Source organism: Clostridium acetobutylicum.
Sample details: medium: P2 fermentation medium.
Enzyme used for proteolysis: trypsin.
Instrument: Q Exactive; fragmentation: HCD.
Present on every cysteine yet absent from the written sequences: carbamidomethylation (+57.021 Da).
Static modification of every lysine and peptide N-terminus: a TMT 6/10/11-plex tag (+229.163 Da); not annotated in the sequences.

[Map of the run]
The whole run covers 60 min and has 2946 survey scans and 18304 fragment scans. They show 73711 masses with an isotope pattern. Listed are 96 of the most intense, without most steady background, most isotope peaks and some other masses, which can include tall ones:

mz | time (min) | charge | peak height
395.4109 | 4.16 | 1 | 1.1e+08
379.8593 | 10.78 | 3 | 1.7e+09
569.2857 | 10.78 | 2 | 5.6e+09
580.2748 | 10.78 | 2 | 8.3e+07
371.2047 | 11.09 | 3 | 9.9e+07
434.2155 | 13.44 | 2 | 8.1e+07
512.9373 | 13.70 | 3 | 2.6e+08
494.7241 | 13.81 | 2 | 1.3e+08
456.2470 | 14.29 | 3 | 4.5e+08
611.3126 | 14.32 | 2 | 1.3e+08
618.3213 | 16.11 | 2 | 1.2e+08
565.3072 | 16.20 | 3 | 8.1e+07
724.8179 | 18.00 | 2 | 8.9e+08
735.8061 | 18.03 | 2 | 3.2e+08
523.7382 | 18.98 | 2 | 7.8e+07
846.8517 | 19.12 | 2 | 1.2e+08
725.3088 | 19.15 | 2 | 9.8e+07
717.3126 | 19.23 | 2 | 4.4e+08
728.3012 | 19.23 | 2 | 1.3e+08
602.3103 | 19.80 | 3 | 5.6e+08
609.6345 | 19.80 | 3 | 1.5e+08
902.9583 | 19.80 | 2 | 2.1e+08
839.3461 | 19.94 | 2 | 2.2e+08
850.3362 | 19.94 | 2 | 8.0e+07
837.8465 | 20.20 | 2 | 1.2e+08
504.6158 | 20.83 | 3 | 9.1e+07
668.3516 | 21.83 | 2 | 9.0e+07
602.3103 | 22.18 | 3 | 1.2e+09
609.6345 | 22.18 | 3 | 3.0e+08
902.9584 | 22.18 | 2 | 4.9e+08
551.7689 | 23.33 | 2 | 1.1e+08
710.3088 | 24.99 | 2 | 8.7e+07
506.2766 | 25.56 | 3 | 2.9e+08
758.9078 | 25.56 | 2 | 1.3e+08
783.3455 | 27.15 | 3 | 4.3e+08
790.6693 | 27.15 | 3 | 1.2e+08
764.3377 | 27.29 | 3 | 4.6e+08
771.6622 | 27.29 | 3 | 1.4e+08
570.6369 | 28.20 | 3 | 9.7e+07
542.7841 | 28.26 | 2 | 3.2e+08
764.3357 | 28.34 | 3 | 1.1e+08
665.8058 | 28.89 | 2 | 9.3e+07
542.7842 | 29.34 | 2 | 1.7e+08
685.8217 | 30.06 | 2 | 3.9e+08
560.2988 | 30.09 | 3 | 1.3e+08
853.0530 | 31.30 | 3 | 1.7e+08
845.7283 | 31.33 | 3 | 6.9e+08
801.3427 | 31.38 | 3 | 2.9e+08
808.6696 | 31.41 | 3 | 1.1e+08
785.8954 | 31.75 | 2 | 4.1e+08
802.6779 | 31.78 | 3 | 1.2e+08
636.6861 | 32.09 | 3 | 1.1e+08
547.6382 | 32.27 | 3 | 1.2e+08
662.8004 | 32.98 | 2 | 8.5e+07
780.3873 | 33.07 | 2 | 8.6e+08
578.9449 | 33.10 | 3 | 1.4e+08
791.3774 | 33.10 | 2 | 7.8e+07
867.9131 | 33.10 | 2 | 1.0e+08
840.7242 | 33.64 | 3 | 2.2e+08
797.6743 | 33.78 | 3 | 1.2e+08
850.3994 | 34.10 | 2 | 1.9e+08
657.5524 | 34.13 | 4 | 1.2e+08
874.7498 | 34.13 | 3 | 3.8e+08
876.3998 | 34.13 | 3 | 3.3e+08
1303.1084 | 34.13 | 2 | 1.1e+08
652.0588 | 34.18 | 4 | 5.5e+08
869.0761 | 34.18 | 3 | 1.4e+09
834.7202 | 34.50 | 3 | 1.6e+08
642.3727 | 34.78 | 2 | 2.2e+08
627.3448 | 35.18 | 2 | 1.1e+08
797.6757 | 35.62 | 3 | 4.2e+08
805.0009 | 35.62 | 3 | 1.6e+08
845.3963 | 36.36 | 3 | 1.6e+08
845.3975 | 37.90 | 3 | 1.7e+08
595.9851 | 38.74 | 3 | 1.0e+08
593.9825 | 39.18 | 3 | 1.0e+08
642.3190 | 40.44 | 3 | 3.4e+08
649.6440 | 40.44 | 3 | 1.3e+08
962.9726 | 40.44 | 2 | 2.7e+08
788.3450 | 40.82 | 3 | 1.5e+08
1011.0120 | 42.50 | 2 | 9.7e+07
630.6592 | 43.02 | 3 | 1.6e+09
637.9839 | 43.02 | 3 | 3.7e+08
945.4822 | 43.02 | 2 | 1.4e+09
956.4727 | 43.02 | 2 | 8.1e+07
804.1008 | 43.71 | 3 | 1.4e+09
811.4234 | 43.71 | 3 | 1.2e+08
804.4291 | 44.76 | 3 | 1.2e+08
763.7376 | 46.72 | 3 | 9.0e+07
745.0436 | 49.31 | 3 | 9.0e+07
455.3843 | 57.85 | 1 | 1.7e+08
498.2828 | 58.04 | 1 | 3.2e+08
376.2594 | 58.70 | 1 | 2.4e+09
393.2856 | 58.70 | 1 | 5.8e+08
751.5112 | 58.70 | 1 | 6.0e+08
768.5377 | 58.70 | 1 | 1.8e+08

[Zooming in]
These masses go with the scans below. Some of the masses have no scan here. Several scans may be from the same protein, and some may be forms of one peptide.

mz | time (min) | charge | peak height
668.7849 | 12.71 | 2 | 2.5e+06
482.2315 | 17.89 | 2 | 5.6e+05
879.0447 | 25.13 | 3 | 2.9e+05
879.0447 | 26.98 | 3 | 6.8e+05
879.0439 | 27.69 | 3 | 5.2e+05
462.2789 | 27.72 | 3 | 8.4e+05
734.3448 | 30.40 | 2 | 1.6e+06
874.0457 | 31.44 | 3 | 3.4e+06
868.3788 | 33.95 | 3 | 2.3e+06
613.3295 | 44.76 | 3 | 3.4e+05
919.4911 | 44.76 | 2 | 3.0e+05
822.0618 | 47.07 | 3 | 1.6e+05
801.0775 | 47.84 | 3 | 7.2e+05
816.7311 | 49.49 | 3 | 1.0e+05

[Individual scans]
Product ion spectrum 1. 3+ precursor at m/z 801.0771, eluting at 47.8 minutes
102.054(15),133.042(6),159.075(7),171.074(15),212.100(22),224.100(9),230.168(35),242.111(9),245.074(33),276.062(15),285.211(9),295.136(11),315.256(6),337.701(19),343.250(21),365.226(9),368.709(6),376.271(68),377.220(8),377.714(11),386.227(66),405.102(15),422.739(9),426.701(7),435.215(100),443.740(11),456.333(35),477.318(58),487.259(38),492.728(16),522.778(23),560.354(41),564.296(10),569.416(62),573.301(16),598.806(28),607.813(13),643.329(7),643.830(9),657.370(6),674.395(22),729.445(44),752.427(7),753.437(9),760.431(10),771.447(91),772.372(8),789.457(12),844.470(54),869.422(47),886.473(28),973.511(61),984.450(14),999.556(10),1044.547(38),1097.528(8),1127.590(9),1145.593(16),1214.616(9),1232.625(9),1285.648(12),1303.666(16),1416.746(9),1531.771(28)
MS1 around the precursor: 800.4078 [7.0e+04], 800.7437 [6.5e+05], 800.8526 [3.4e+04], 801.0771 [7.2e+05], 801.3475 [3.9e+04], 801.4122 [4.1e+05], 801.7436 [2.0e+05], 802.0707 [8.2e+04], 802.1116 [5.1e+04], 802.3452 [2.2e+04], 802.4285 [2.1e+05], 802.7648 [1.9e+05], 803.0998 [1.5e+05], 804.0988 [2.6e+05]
What each peak is:
y_1	376.271
y_2	477.318
y_4	772.372
y_5	869.422
y_5^2+	435.215
y_6	984.450
y_6^2+	492.728
y_7	1097.528
b_1	343.250
b_2	456.333
b_3	569.416
b_4	729.445
b_5	844.470
b_6	973.511
b_7	1044.547
b_8	1145.593
b_9	1232.625
b_10	1303.666
b_11	1416.746
b_12	1531.771
y_3-98	560.354
y_4-98	674.395
y_4-98^2+	337.701
y_5-98	771.447
y_5-98^2+	386.227
y_5-17^2+	426.701
y_6-98	886.473
y_6-98^2+	443.740
y_7-98	999.556
b_8-18	1127.590
b_9-18	1214.616
b_10-18	1285.648
a_1	315.256
int SA	159.075
int PN	212.100
int DE	245.074
int CD	276.062
int CDE	405.102
Imm-E	102.054
Imm-C(cam)	133.042
intact tag	230.168
Candidates, best first:
1. ILLCDEATSALDPNT[Phospho]TK isolated at M+1	good
From: Methionine import ATP-binding protein MetN (metN, Q97KD5)

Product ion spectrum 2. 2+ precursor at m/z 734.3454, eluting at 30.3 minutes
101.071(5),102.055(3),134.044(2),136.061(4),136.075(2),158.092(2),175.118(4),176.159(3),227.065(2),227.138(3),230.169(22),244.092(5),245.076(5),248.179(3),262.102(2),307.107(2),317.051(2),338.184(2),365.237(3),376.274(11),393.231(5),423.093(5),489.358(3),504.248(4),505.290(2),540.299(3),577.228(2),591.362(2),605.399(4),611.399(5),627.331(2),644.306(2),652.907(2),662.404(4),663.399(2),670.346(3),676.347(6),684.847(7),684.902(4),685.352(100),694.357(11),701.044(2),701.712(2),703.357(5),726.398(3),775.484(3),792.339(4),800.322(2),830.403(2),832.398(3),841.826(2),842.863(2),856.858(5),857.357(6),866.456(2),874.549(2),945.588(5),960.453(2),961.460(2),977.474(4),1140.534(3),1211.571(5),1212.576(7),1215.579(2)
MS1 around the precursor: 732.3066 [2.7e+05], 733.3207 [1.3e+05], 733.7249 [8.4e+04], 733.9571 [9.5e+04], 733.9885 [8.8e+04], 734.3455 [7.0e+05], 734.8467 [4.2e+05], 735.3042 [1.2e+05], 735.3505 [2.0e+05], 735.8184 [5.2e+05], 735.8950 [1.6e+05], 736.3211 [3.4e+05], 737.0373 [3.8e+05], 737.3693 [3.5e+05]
What each peak is:
y_1	175.118
y_6	504.248
b_1	393.231
b_2	540.299
b_3	627.331
b_4	726.398
y_1-17	158.092
y_8-98	644.306
y_10-98	830.403
y_11-98	977.474
b_6-98	866.456
a_1	365.237
precursor-98^2+	685.352
Imm-Y	136.075
intact tag	230.169
Candidates, best first:
1. YFSVAS[Phospho]GGGTGR	firm
From: GGGtGRT protein (CA_C2564, Q97G10)

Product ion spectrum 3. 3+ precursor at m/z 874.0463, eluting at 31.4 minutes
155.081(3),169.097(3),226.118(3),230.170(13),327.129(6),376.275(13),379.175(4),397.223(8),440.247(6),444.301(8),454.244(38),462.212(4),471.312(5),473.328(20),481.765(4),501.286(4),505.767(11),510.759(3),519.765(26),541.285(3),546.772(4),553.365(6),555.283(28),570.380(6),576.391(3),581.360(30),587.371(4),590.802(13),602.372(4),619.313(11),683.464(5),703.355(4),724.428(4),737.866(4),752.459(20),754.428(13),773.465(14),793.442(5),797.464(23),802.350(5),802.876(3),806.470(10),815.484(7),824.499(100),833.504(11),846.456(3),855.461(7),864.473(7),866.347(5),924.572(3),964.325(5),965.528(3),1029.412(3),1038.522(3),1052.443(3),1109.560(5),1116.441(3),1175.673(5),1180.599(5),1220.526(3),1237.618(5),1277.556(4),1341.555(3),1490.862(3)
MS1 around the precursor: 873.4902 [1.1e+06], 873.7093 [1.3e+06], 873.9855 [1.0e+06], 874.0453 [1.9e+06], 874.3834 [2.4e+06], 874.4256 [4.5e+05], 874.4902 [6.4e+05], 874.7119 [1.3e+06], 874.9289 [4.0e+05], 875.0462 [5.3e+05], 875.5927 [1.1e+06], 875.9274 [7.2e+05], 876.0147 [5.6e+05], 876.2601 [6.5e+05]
What each peak is:
y_3	379.175
y_8	964.325
b_2	444.301
b_3	581.360
b_5	793.442
b_5^2+	397.223
b_6^2+	454.244
b_7	1038.522
b_7^2+	519.765
b_8	1109.560
b_8^2+	555.283
b_9	1180.599
b_9^2+	590.802
b_10	1237.618
b_10^2+	619.313
b_12^2+	703.355
y_4-98	462.212
y_8-98	866.347
y_9-98	1029.412
y_10-98	1116.441
y_13-98	1341.555
b_7-18^2+	510.759
b_8-17^2+	546.772
b_13-18^2+	737.866
a_3	553.365
int AGP	226.118
int PDN	327.129
intact tag	230.170
Candidates, best first:
1. TLHPDNMAAGPASYGMTDT[Phospho]M[Oxidation]GR isolated at M+1	good
2. TLHPDNMAAGPASYGMT[Phospho]DTM[Oxidation]GR isolated at M+1	speculative
The site of the modification is ambiguous.
From: GGGtGRT protein (CA_C2564, Q97G10)

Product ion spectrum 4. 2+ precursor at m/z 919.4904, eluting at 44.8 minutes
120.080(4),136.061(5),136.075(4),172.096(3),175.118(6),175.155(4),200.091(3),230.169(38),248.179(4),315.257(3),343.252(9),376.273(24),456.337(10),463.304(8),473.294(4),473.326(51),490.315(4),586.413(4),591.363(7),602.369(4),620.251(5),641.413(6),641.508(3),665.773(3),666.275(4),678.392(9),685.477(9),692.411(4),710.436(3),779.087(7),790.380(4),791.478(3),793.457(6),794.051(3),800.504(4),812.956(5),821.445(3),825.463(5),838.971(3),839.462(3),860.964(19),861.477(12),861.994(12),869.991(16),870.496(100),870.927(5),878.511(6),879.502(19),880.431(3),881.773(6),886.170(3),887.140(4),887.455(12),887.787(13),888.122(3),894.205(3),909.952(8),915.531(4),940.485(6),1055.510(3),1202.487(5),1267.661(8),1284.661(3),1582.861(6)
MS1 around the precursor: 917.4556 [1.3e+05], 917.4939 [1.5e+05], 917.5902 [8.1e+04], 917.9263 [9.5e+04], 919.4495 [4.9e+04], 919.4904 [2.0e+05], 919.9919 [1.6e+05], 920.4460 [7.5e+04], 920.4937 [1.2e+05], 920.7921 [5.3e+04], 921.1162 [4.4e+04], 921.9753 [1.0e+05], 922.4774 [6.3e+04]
What each peak is:
y_1	376.273
y_2	473.326
y_3	586.413
y_4	685.477
y_5	800.504
y_6	915.531
b_1	343.252
b_2	456.337
b_4	641.413
y_10-98	1284.661
b_5-98	710.436
b_6-98	825.463
b_7-98	940.485
b_8-98	1055.510
b_10-98	1267.661
a_1	315.257
precursor-98^2+	870.496
intact tag	230.169
Candidates, best first:
1. LIGQS[Phospho]DDDVLPK	firm
From: Methionine import ATP-binding protein MetN (metN, Q97KD5)

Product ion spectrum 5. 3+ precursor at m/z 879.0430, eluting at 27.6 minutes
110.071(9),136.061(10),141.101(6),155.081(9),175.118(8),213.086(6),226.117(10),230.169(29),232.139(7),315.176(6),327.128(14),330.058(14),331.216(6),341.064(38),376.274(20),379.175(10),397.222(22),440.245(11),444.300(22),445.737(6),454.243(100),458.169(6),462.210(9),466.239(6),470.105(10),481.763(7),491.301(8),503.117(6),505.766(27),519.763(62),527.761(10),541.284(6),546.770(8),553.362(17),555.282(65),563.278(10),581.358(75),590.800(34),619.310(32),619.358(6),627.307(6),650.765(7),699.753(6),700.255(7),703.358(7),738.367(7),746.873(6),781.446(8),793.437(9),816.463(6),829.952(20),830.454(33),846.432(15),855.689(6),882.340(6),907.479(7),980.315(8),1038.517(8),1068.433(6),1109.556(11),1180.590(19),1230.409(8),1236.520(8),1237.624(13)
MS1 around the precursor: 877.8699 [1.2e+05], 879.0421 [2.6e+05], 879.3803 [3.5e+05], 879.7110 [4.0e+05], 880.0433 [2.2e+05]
What each peak is:
y_1	175.118
y_2	232.139
y_3	379.175
y_8	980.315
y_10	1230.409
y_12^2+	699.753
b_1	331.216
b_2	444.300
b_3	581.358
b_5	793.437
b_5^2+	397.222
b_6	907.479
b_6^2+	454.243
b_7	1038.517
b_7^2+	519.763
b_8	1109.556
b_8^2+	555.282
b_9	1180.590
b_9^2+	590.800
b_10	1237.624
b_10^2+	619.310
b_12^2+	703.358
b_13^2+	746.873
y_3-64	315.176
y_4-98	462.210
y_8-98	882.340
y_12-98^2+	650.765
b_8-17^2+	546.770
a_3	553.362
int GP	155.081
int PD	213.086
int AGP	226.117
int PDN	327.128
int PDNM	458.169
Imm-H	110.071
intact tag	230.169
y_12^2+ 13C	700.255
Candidates, best first:
1. TLHPDNMAAGPASYGM[Oxidation]TDT[Phospho]M[Oxidation]GR	good
2. TLHPDNMAAGPASYGM[Oxidation]T[Phospho]DTM[Oxidation]GR	speculative
The site of the modification is ambiguous.
From: GGGtGRT protein (CA_C2564, Q97G10)

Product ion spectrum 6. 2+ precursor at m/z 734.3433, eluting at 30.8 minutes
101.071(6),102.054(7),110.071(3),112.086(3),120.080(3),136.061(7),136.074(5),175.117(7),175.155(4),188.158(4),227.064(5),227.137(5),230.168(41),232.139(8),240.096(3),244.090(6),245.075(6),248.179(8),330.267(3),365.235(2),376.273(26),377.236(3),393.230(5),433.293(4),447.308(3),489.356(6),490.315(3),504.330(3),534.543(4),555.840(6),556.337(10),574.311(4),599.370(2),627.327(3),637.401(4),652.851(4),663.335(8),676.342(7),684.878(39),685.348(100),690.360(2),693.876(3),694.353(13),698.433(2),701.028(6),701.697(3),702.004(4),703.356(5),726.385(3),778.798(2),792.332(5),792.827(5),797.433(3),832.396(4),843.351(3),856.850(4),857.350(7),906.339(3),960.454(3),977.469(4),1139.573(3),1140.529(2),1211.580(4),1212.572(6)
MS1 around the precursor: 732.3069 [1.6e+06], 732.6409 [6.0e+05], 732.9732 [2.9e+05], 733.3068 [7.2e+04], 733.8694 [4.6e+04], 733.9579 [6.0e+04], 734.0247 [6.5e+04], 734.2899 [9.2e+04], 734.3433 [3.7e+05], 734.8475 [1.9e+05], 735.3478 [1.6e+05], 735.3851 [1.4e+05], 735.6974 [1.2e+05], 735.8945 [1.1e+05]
The same precursor as scan 2. The peaks in common include scan 2's b_1, b_3 and y_1.
What each peak is:
y_1	175.117
y_2	232.139
b_1	393.230
b_3	627.327
b_5	797.433
y_11-98	977.469
a_1	365.235
precursor-98^2+	685.348
Imm-R-17	112.086
Imm-F	120.080
Imm-Y	136.074
intact tag	230.168
Candidates, best first:
1. YFSVAS[Phospho]GGGTGR	fair
2. YFSVASGGGT[Phospho]GR	speculative
The site of the modification is ambiguous.
From: GGGtGRT protein (CA_C2564, Q97G10)

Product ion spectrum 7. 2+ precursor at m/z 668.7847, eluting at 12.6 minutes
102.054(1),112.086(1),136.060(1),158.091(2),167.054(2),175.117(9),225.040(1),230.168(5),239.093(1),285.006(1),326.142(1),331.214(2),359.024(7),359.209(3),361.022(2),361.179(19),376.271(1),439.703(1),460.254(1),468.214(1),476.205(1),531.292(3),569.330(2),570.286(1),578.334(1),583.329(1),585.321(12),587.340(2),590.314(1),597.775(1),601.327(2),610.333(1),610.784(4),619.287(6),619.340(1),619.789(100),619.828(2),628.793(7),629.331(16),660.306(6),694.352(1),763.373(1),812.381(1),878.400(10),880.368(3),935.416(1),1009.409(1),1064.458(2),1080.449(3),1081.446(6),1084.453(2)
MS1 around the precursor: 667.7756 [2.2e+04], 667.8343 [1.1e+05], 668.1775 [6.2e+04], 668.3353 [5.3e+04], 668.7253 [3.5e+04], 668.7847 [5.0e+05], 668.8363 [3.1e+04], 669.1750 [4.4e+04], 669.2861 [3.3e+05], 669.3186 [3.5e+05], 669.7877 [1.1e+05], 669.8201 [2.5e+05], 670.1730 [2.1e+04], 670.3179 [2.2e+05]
What each peak is:
y_1	175.117
y_3	361.179
y_4	476.205
b_1	359.209
b_2	460.254
b_3	531.292
b_4	694.352
y_1-17	158.091
y_8-98	880.368
b_5-98	763.373
b_6-98	878.400
b_7-98	935.416
b_8-98	1064.458
a_1	331.214
precursor-98^2+	619.789
Imm-E	102.054
Imm-R-17	112.086
intact tag	230.168
Candidates, best first:
1. ETAYS[Phospho]DGER	firm
From: GGGtGRT protein (CA_C2564, Q97G10)

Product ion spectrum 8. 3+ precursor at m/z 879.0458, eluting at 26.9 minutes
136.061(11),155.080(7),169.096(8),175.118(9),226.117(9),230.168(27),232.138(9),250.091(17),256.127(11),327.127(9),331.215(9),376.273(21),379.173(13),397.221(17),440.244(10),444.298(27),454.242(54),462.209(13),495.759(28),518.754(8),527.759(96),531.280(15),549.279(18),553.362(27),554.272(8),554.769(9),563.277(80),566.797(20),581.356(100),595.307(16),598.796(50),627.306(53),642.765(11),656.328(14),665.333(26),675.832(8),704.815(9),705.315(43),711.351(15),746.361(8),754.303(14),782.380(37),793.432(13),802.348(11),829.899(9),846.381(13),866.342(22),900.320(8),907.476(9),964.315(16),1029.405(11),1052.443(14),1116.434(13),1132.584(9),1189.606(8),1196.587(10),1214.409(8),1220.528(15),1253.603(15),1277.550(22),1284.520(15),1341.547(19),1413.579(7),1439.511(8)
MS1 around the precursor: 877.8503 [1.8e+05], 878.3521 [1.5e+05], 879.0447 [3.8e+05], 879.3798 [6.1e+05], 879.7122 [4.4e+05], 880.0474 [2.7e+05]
The same precursor as scan 5. A modification may sit on another residue here, which would move the fragments between the two sites. Shared peaks include that scan's b_3, b_5, b_5^2+, b_6, b_6^2+, y_1, y_2 and y_3.
What each peak is:
y_1	175.118
y_2	232.138
y_3	379.173
y_8	964.315
y_10	1214.409
y_13	1439.511
b_1	331.215
b_2	444.298
b_3	581.356
b_5	793.432
b_5^2+	397.221
b_6	907.476
b_6^2+	454.242
b_7^2+	527.759
b_8^2+	563.277
b_9	1196.587
b_9^2+	598.796
b_10	1253.603
b_10^2+	627.306
b_11^2+	675.832
b_12^2+	711.351
y_4-98	462.209
y_8-98	866.342
y_8-64	900.320
y_9-98	1029.405
y_10-98	1116.434
y_12-98	1284.520
y_12-98^2+	642.765
y_13-98	1341.547
b_7-18^2+	518.754
b_8-18^2+	554.272
b_8-17^2+	554.769
b_9-64	1132.584
b_10-64	1189.606
a_3	553.362
precursor-98^3+	846.381
int GP	155.080
int PA	169.096
int AGP	226.117
int PAS	256.127
int PDN	327.127
intact tag	230.168
Candidates, best first:
1. TLHPDNM[Oxidation]AAGPASYGMTDT[Phospho]M[Oxidation]GR	good
From: GGGtGRT protein (CA_C2564, Q97G10)

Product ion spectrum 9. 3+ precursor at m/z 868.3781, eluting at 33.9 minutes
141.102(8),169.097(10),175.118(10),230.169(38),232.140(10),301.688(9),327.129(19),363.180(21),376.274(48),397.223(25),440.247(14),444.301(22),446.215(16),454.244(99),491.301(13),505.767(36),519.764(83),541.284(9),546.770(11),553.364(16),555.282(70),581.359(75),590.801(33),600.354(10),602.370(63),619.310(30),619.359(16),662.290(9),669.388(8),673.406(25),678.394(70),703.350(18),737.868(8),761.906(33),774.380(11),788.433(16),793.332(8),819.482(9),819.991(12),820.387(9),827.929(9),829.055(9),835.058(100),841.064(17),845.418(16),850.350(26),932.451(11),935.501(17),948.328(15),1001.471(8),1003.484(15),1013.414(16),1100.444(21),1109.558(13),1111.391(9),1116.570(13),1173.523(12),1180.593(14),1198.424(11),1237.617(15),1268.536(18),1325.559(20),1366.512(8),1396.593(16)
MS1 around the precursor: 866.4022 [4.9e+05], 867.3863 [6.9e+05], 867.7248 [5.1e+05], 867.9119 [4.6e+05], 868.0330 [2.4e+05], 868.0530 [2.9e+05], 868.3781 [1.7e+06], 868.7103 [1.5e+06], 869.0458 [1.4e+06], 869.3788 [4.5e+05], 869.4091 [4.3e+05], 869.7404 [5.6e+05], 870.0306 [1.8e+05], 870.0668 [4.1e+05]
Relative to scan 5, this peptide measures about 31.99 Da lighter. The peaks in common include scan 5's b_8^2+, b_9, b_9^2+, b_10, b_10^2+, b_12^2+, y_1 and y_2. Shifted by that mass: that scan's y_8 to 948.328, y_10 to 1198.424.
What each peak is:
y_1	175.118
y_2	232.140
y_3	363.180
y_8	948.328
y_9	1111.391
y_10	1198.424
y_12	1366.512
b_2	444.301
b_3	581.359
b_5^2+	397.223
b_6^2+	454.244
b_7^2+	519.764
b_8	1109.558
b_8^2+	555.282
b_9	1180.593
b_9^2+	590.801
b_10	1237.617
b_10^2+	619.310
b_12^2+	703.350
y_4-98	446.215
y_6-98	662.290
y_7-98	793.332
y_8-98	850.350
y_9-98	1013.414
y_10-98	1100.444
y_12-98	1268.536
y_13-98	1325.559
y_14-98	1396.593
b_8-17^2+	546.770
b_13-18^2+	737.868
a_3	553.364
int PA-28	141.102
int PA	169.097
int PDN	327.129
intact tag	230.169
Candidates, best first:
1. TLHPDNMAAGPASYGMTDT[Phospho]MGR	good
From: GGGtGRT protein (CA_C2564, Q97G10)

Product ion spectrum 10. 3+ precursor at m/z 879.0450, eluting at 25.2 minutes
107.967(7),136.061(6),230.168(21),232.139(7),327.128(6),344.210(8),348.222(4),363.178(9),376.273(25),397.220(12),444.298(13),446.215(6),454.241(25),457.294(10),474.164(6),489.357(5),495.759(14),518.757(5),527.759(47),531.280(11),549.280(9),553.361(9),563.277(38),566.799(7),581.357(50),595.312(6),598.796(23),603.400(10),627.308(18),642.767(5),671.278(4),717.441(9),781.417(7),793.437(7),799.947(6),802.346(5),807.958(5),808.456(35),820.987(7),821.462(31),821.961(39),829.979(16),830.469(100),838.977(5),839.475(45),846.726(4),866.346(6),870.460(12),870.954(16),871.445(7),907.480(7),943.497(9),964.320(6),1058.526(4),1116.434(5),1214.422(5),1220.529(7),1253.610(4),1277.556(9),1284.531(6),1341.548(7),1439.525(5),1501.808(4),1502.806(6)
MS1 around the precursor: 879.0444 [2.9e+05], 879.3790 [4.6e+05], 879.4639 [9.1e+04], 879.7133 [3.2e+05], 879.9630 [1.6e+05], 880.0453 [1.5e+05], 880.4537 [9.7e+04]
The same precursor as scan 8, but 2 min earlier. A modification may sit on another residue here, which would move the fragments between the two sites. Shared peaks include scan 8's b_8^2+, b_9^2+, b_10, b_10^2+, y_2, y_8, y_10 and y_13.
What each peak is:
y_2	232.139
y_3	363.178
y_8	964.320
y_10	1214.422
y_13	1439.525
b_2	444.298
b_3	581.357
b_5	793.437
b_5^2+	397.220
b_6	907.480
b_6^2+	454.241
b_7^2+	527.759
b_8^2+	563.277
b_9^2+	598.796
b_10	1253.610
b_10^2+	627.308
y_4-98	446.215
y_8-98	866.346
y_10-98	1116.434
y_12-98	1284.531
y_12-98^2+	642.767
y_13-98	1341.548
y_13-98^2+	671.278
b_7-18^2+	518.757
a_3	553.361
int PDN	327.128
int PDNM[Oxidation]	474.164
intact tag	230.168
Candidates, best first:
1. TLHPDNM[Oxidation]AAGPASYGM[Oxidation]TDT[Phospho]MGR	fair
2. TLHPDNM[Oxidation]AAGPASYGM[Oxidation]T[Phospho]DTMGR	speculative
The site of the modification is ambiguous.
From: GGGtGRT protein (CA_C2564, Q97G10)

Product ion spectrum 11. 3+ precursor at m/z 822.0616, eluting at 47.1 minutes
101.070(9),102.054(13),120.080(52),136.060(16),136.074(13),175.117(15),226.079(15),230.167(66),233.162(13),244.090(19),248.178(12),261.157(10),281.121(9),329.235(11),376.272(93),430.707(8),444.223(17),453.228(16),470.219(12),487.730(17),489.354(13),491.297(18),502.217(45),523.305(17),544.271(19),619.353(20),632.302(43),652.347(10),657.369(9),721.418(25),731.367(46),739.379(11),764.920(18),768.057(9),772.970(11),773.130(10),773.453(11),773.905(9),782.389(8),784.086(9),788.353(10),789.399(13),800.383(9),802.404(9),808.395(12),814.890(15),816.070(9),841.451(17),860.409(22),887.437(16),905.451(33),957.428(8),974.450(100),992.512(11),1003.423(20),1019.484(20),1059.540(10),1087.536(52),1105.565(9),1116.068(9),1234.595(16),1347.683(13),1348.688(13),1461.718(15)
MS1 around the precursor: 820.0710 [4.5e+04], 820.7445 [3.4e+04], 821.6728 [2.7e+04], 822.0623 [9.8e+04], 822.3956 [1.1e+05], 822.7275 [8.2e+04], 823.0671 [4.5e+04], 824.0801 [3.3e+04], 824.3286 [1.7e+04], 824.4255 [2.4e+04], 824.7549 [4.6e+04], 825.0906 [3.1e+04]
What each peak is:
y_1	376.272
y_2	523.305
y_3	652.347
y_4	739.379
y_6	1003.423
y_6^2+	502.217
b_4	632.302
b_5	731.367
b_6	860.409
b_7	974.450
b_8	1087.536
b_9	1234.595
b_10	1347.683
b_11	1461.718
y_5-98	808.395
y_6-98	905.451
y_6-98^2+	453.228
y_6-64^2+	470.219
y_7-98	1019.484
b_7-17	957.428
a_8	1059.540
precursor-98^3+	789.399
int EN-18	226.079
int LF-28	233.162
int EN	244.090
int LF	261.157
Imm-E	102.054
Imm-F	120.080
intact tag	230.167
b_10 13C	1348.688
Candidates, best first:
1. ETGDVENLFLNPS[Phospho]SEM[Oxidation]K	good
2. ETGDVENLFLNPSS[Phospho]EM[Oxidation]K	speculative
The site of the modification is ambiguous.
From: Methionine import ATP-binding protein MetN (metN, Q97KD5)

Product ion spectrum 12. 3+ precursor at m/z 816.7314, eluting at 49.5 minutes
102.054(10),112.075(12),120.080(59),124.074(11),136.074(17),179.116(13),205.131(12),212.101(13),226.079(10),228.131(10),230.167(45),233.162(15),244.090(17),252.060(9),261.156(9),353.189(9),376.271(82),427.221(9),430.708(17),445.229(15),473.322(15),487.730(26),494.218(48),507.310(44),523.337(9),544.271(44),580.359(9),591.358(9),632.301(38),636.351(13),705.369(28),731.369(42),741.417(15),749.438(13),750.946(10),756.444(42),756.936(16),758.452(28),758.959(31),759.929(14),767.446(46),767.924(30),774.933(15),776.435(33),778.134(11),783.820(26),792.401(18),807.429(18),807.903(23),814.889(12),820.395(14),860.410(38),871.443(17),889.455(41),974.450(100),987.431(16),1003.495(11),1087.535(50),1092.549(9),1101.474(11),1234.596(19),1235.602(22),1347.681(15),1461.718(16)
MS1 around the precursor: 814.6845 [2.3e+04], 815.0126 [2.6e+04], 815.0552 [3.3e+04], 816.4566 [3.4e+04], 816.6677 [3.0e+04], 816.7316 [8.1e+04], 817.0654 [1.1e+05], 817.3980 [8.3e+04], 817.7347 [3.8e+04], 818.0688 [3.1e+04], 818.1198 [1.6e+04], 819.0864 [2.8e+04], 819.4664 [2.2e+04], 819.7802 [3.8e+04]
Compared with scan 11, the neutral mass is about 15.99 Da lighter. Recurring here: scan 11's b_5, b_6, b_7, b_8, b_9, b_10, b_11 and y_1. Moved by the same mass, divided by the ion's charge: scan 11's y_2 to 507.310, y_3 to 636.351, y_6 to 987.431, y_6^2+ to 494.218.
What each peak is:
y_1	376.271
y_2	507.310
y_3	636.351
y_6	987.431
y_6^2+	494.218
y_7	1101.474
b_4	632.301
b_5	731.369
b_6	860.410
b_7	974.450
b_8	1087.535
b_9	1234.596
b_10	1347.681
b_11	1461.718
y_4-98	705.369
y_4-98^2+	353.189
y_5-98	792.401
y_6-98	889.455
y_6-98^2+	445.229
y_7-98	1003.495
int NP	212.101
int EN-18	226.079
int NL	228.131
int LF-28	233.162
int EN	244.090
int LF	261.156
Imm-E	102.054
Imm-F	120.080
intact tag	230.167
b_9 13C	1235.602
Candidates, best first:
1. ETGDVENLFLNPSS[Phospho]EMK	good
From: Methionine import ATP-binding protein MetN (metN, Q97KD5)

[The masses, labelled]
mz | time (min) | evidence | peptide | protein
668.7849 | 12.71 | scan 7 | ETAYS[Phospho]DGER | GGGtGRT protein (Q97G10)
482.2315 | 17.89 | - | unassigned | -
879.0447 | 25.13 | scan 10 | TLHPDNM[Oxidation]AAGPASYGM[Oxidation]TDT[Phospho]MGR (site uncertain) | GGGtGRT protein (Q97G10)
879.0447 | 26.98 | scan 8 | TLHPDNM[Oxidation]AAGPASYGMTDT[Phospho]M[Oxidation]GR | GGGtGRT protein (Q97G10)
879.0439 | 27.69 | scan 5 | TLHPDNMAAGPASYGM[Oxidation]TDT[Phospho]M[Oxidation]GR (site uncertain) | GGGtGRT protein (Q97G10)
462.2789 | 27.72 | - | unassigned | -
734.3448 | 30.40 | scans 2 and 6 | YFSVAS[Phospho]GGGTGR | GGGtGRT protein (Q97G10)
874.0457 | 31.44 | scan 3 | TLHPDNMAAGPASYGMTDT[Phospho]M[Oxidation]GR isolated at M+1 (site uncertain) | GGGtGRT protein (Q97G10)
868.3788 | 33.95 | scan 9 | TLHPDNMAAGPASYGMTDT[Phospho]MGR | GGGtGRT protein (Q97G10)
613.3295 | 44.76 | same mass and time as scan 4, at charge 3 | LIGQS[Phospho]DDDVLPK | metN
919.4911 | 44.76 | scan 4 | LIGQS[Phospho]DDDVLPK | metN
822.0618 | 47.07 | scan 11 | ETGDVENLFLNPS[Phospho]SEM[Oxidation]K (site uncertain) | metN
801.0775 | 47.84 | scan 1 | ILLCDEATSALDPNT[Phospho]TK isolated at M+1 | metN
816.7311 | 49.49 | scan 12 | ETGDVENLFLNPSS[Phospho]EMK | metN

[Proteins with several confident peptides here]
- Scans 1, 4, 11 and 12: 3 peptides of Methionine import ATP-binding protein MetN (metN, Q97KD5). These scans cover residues 157-173, 217-233 and 235-246 of its 320 residues.
- Scans 2, 3, 5, 6, 7, 8, 9 and 10: 3 peptides of GGGtGRT protein (CA_C2564, Q97G10). These scans cover residues 189-197 and 253-286 of its 333 residues.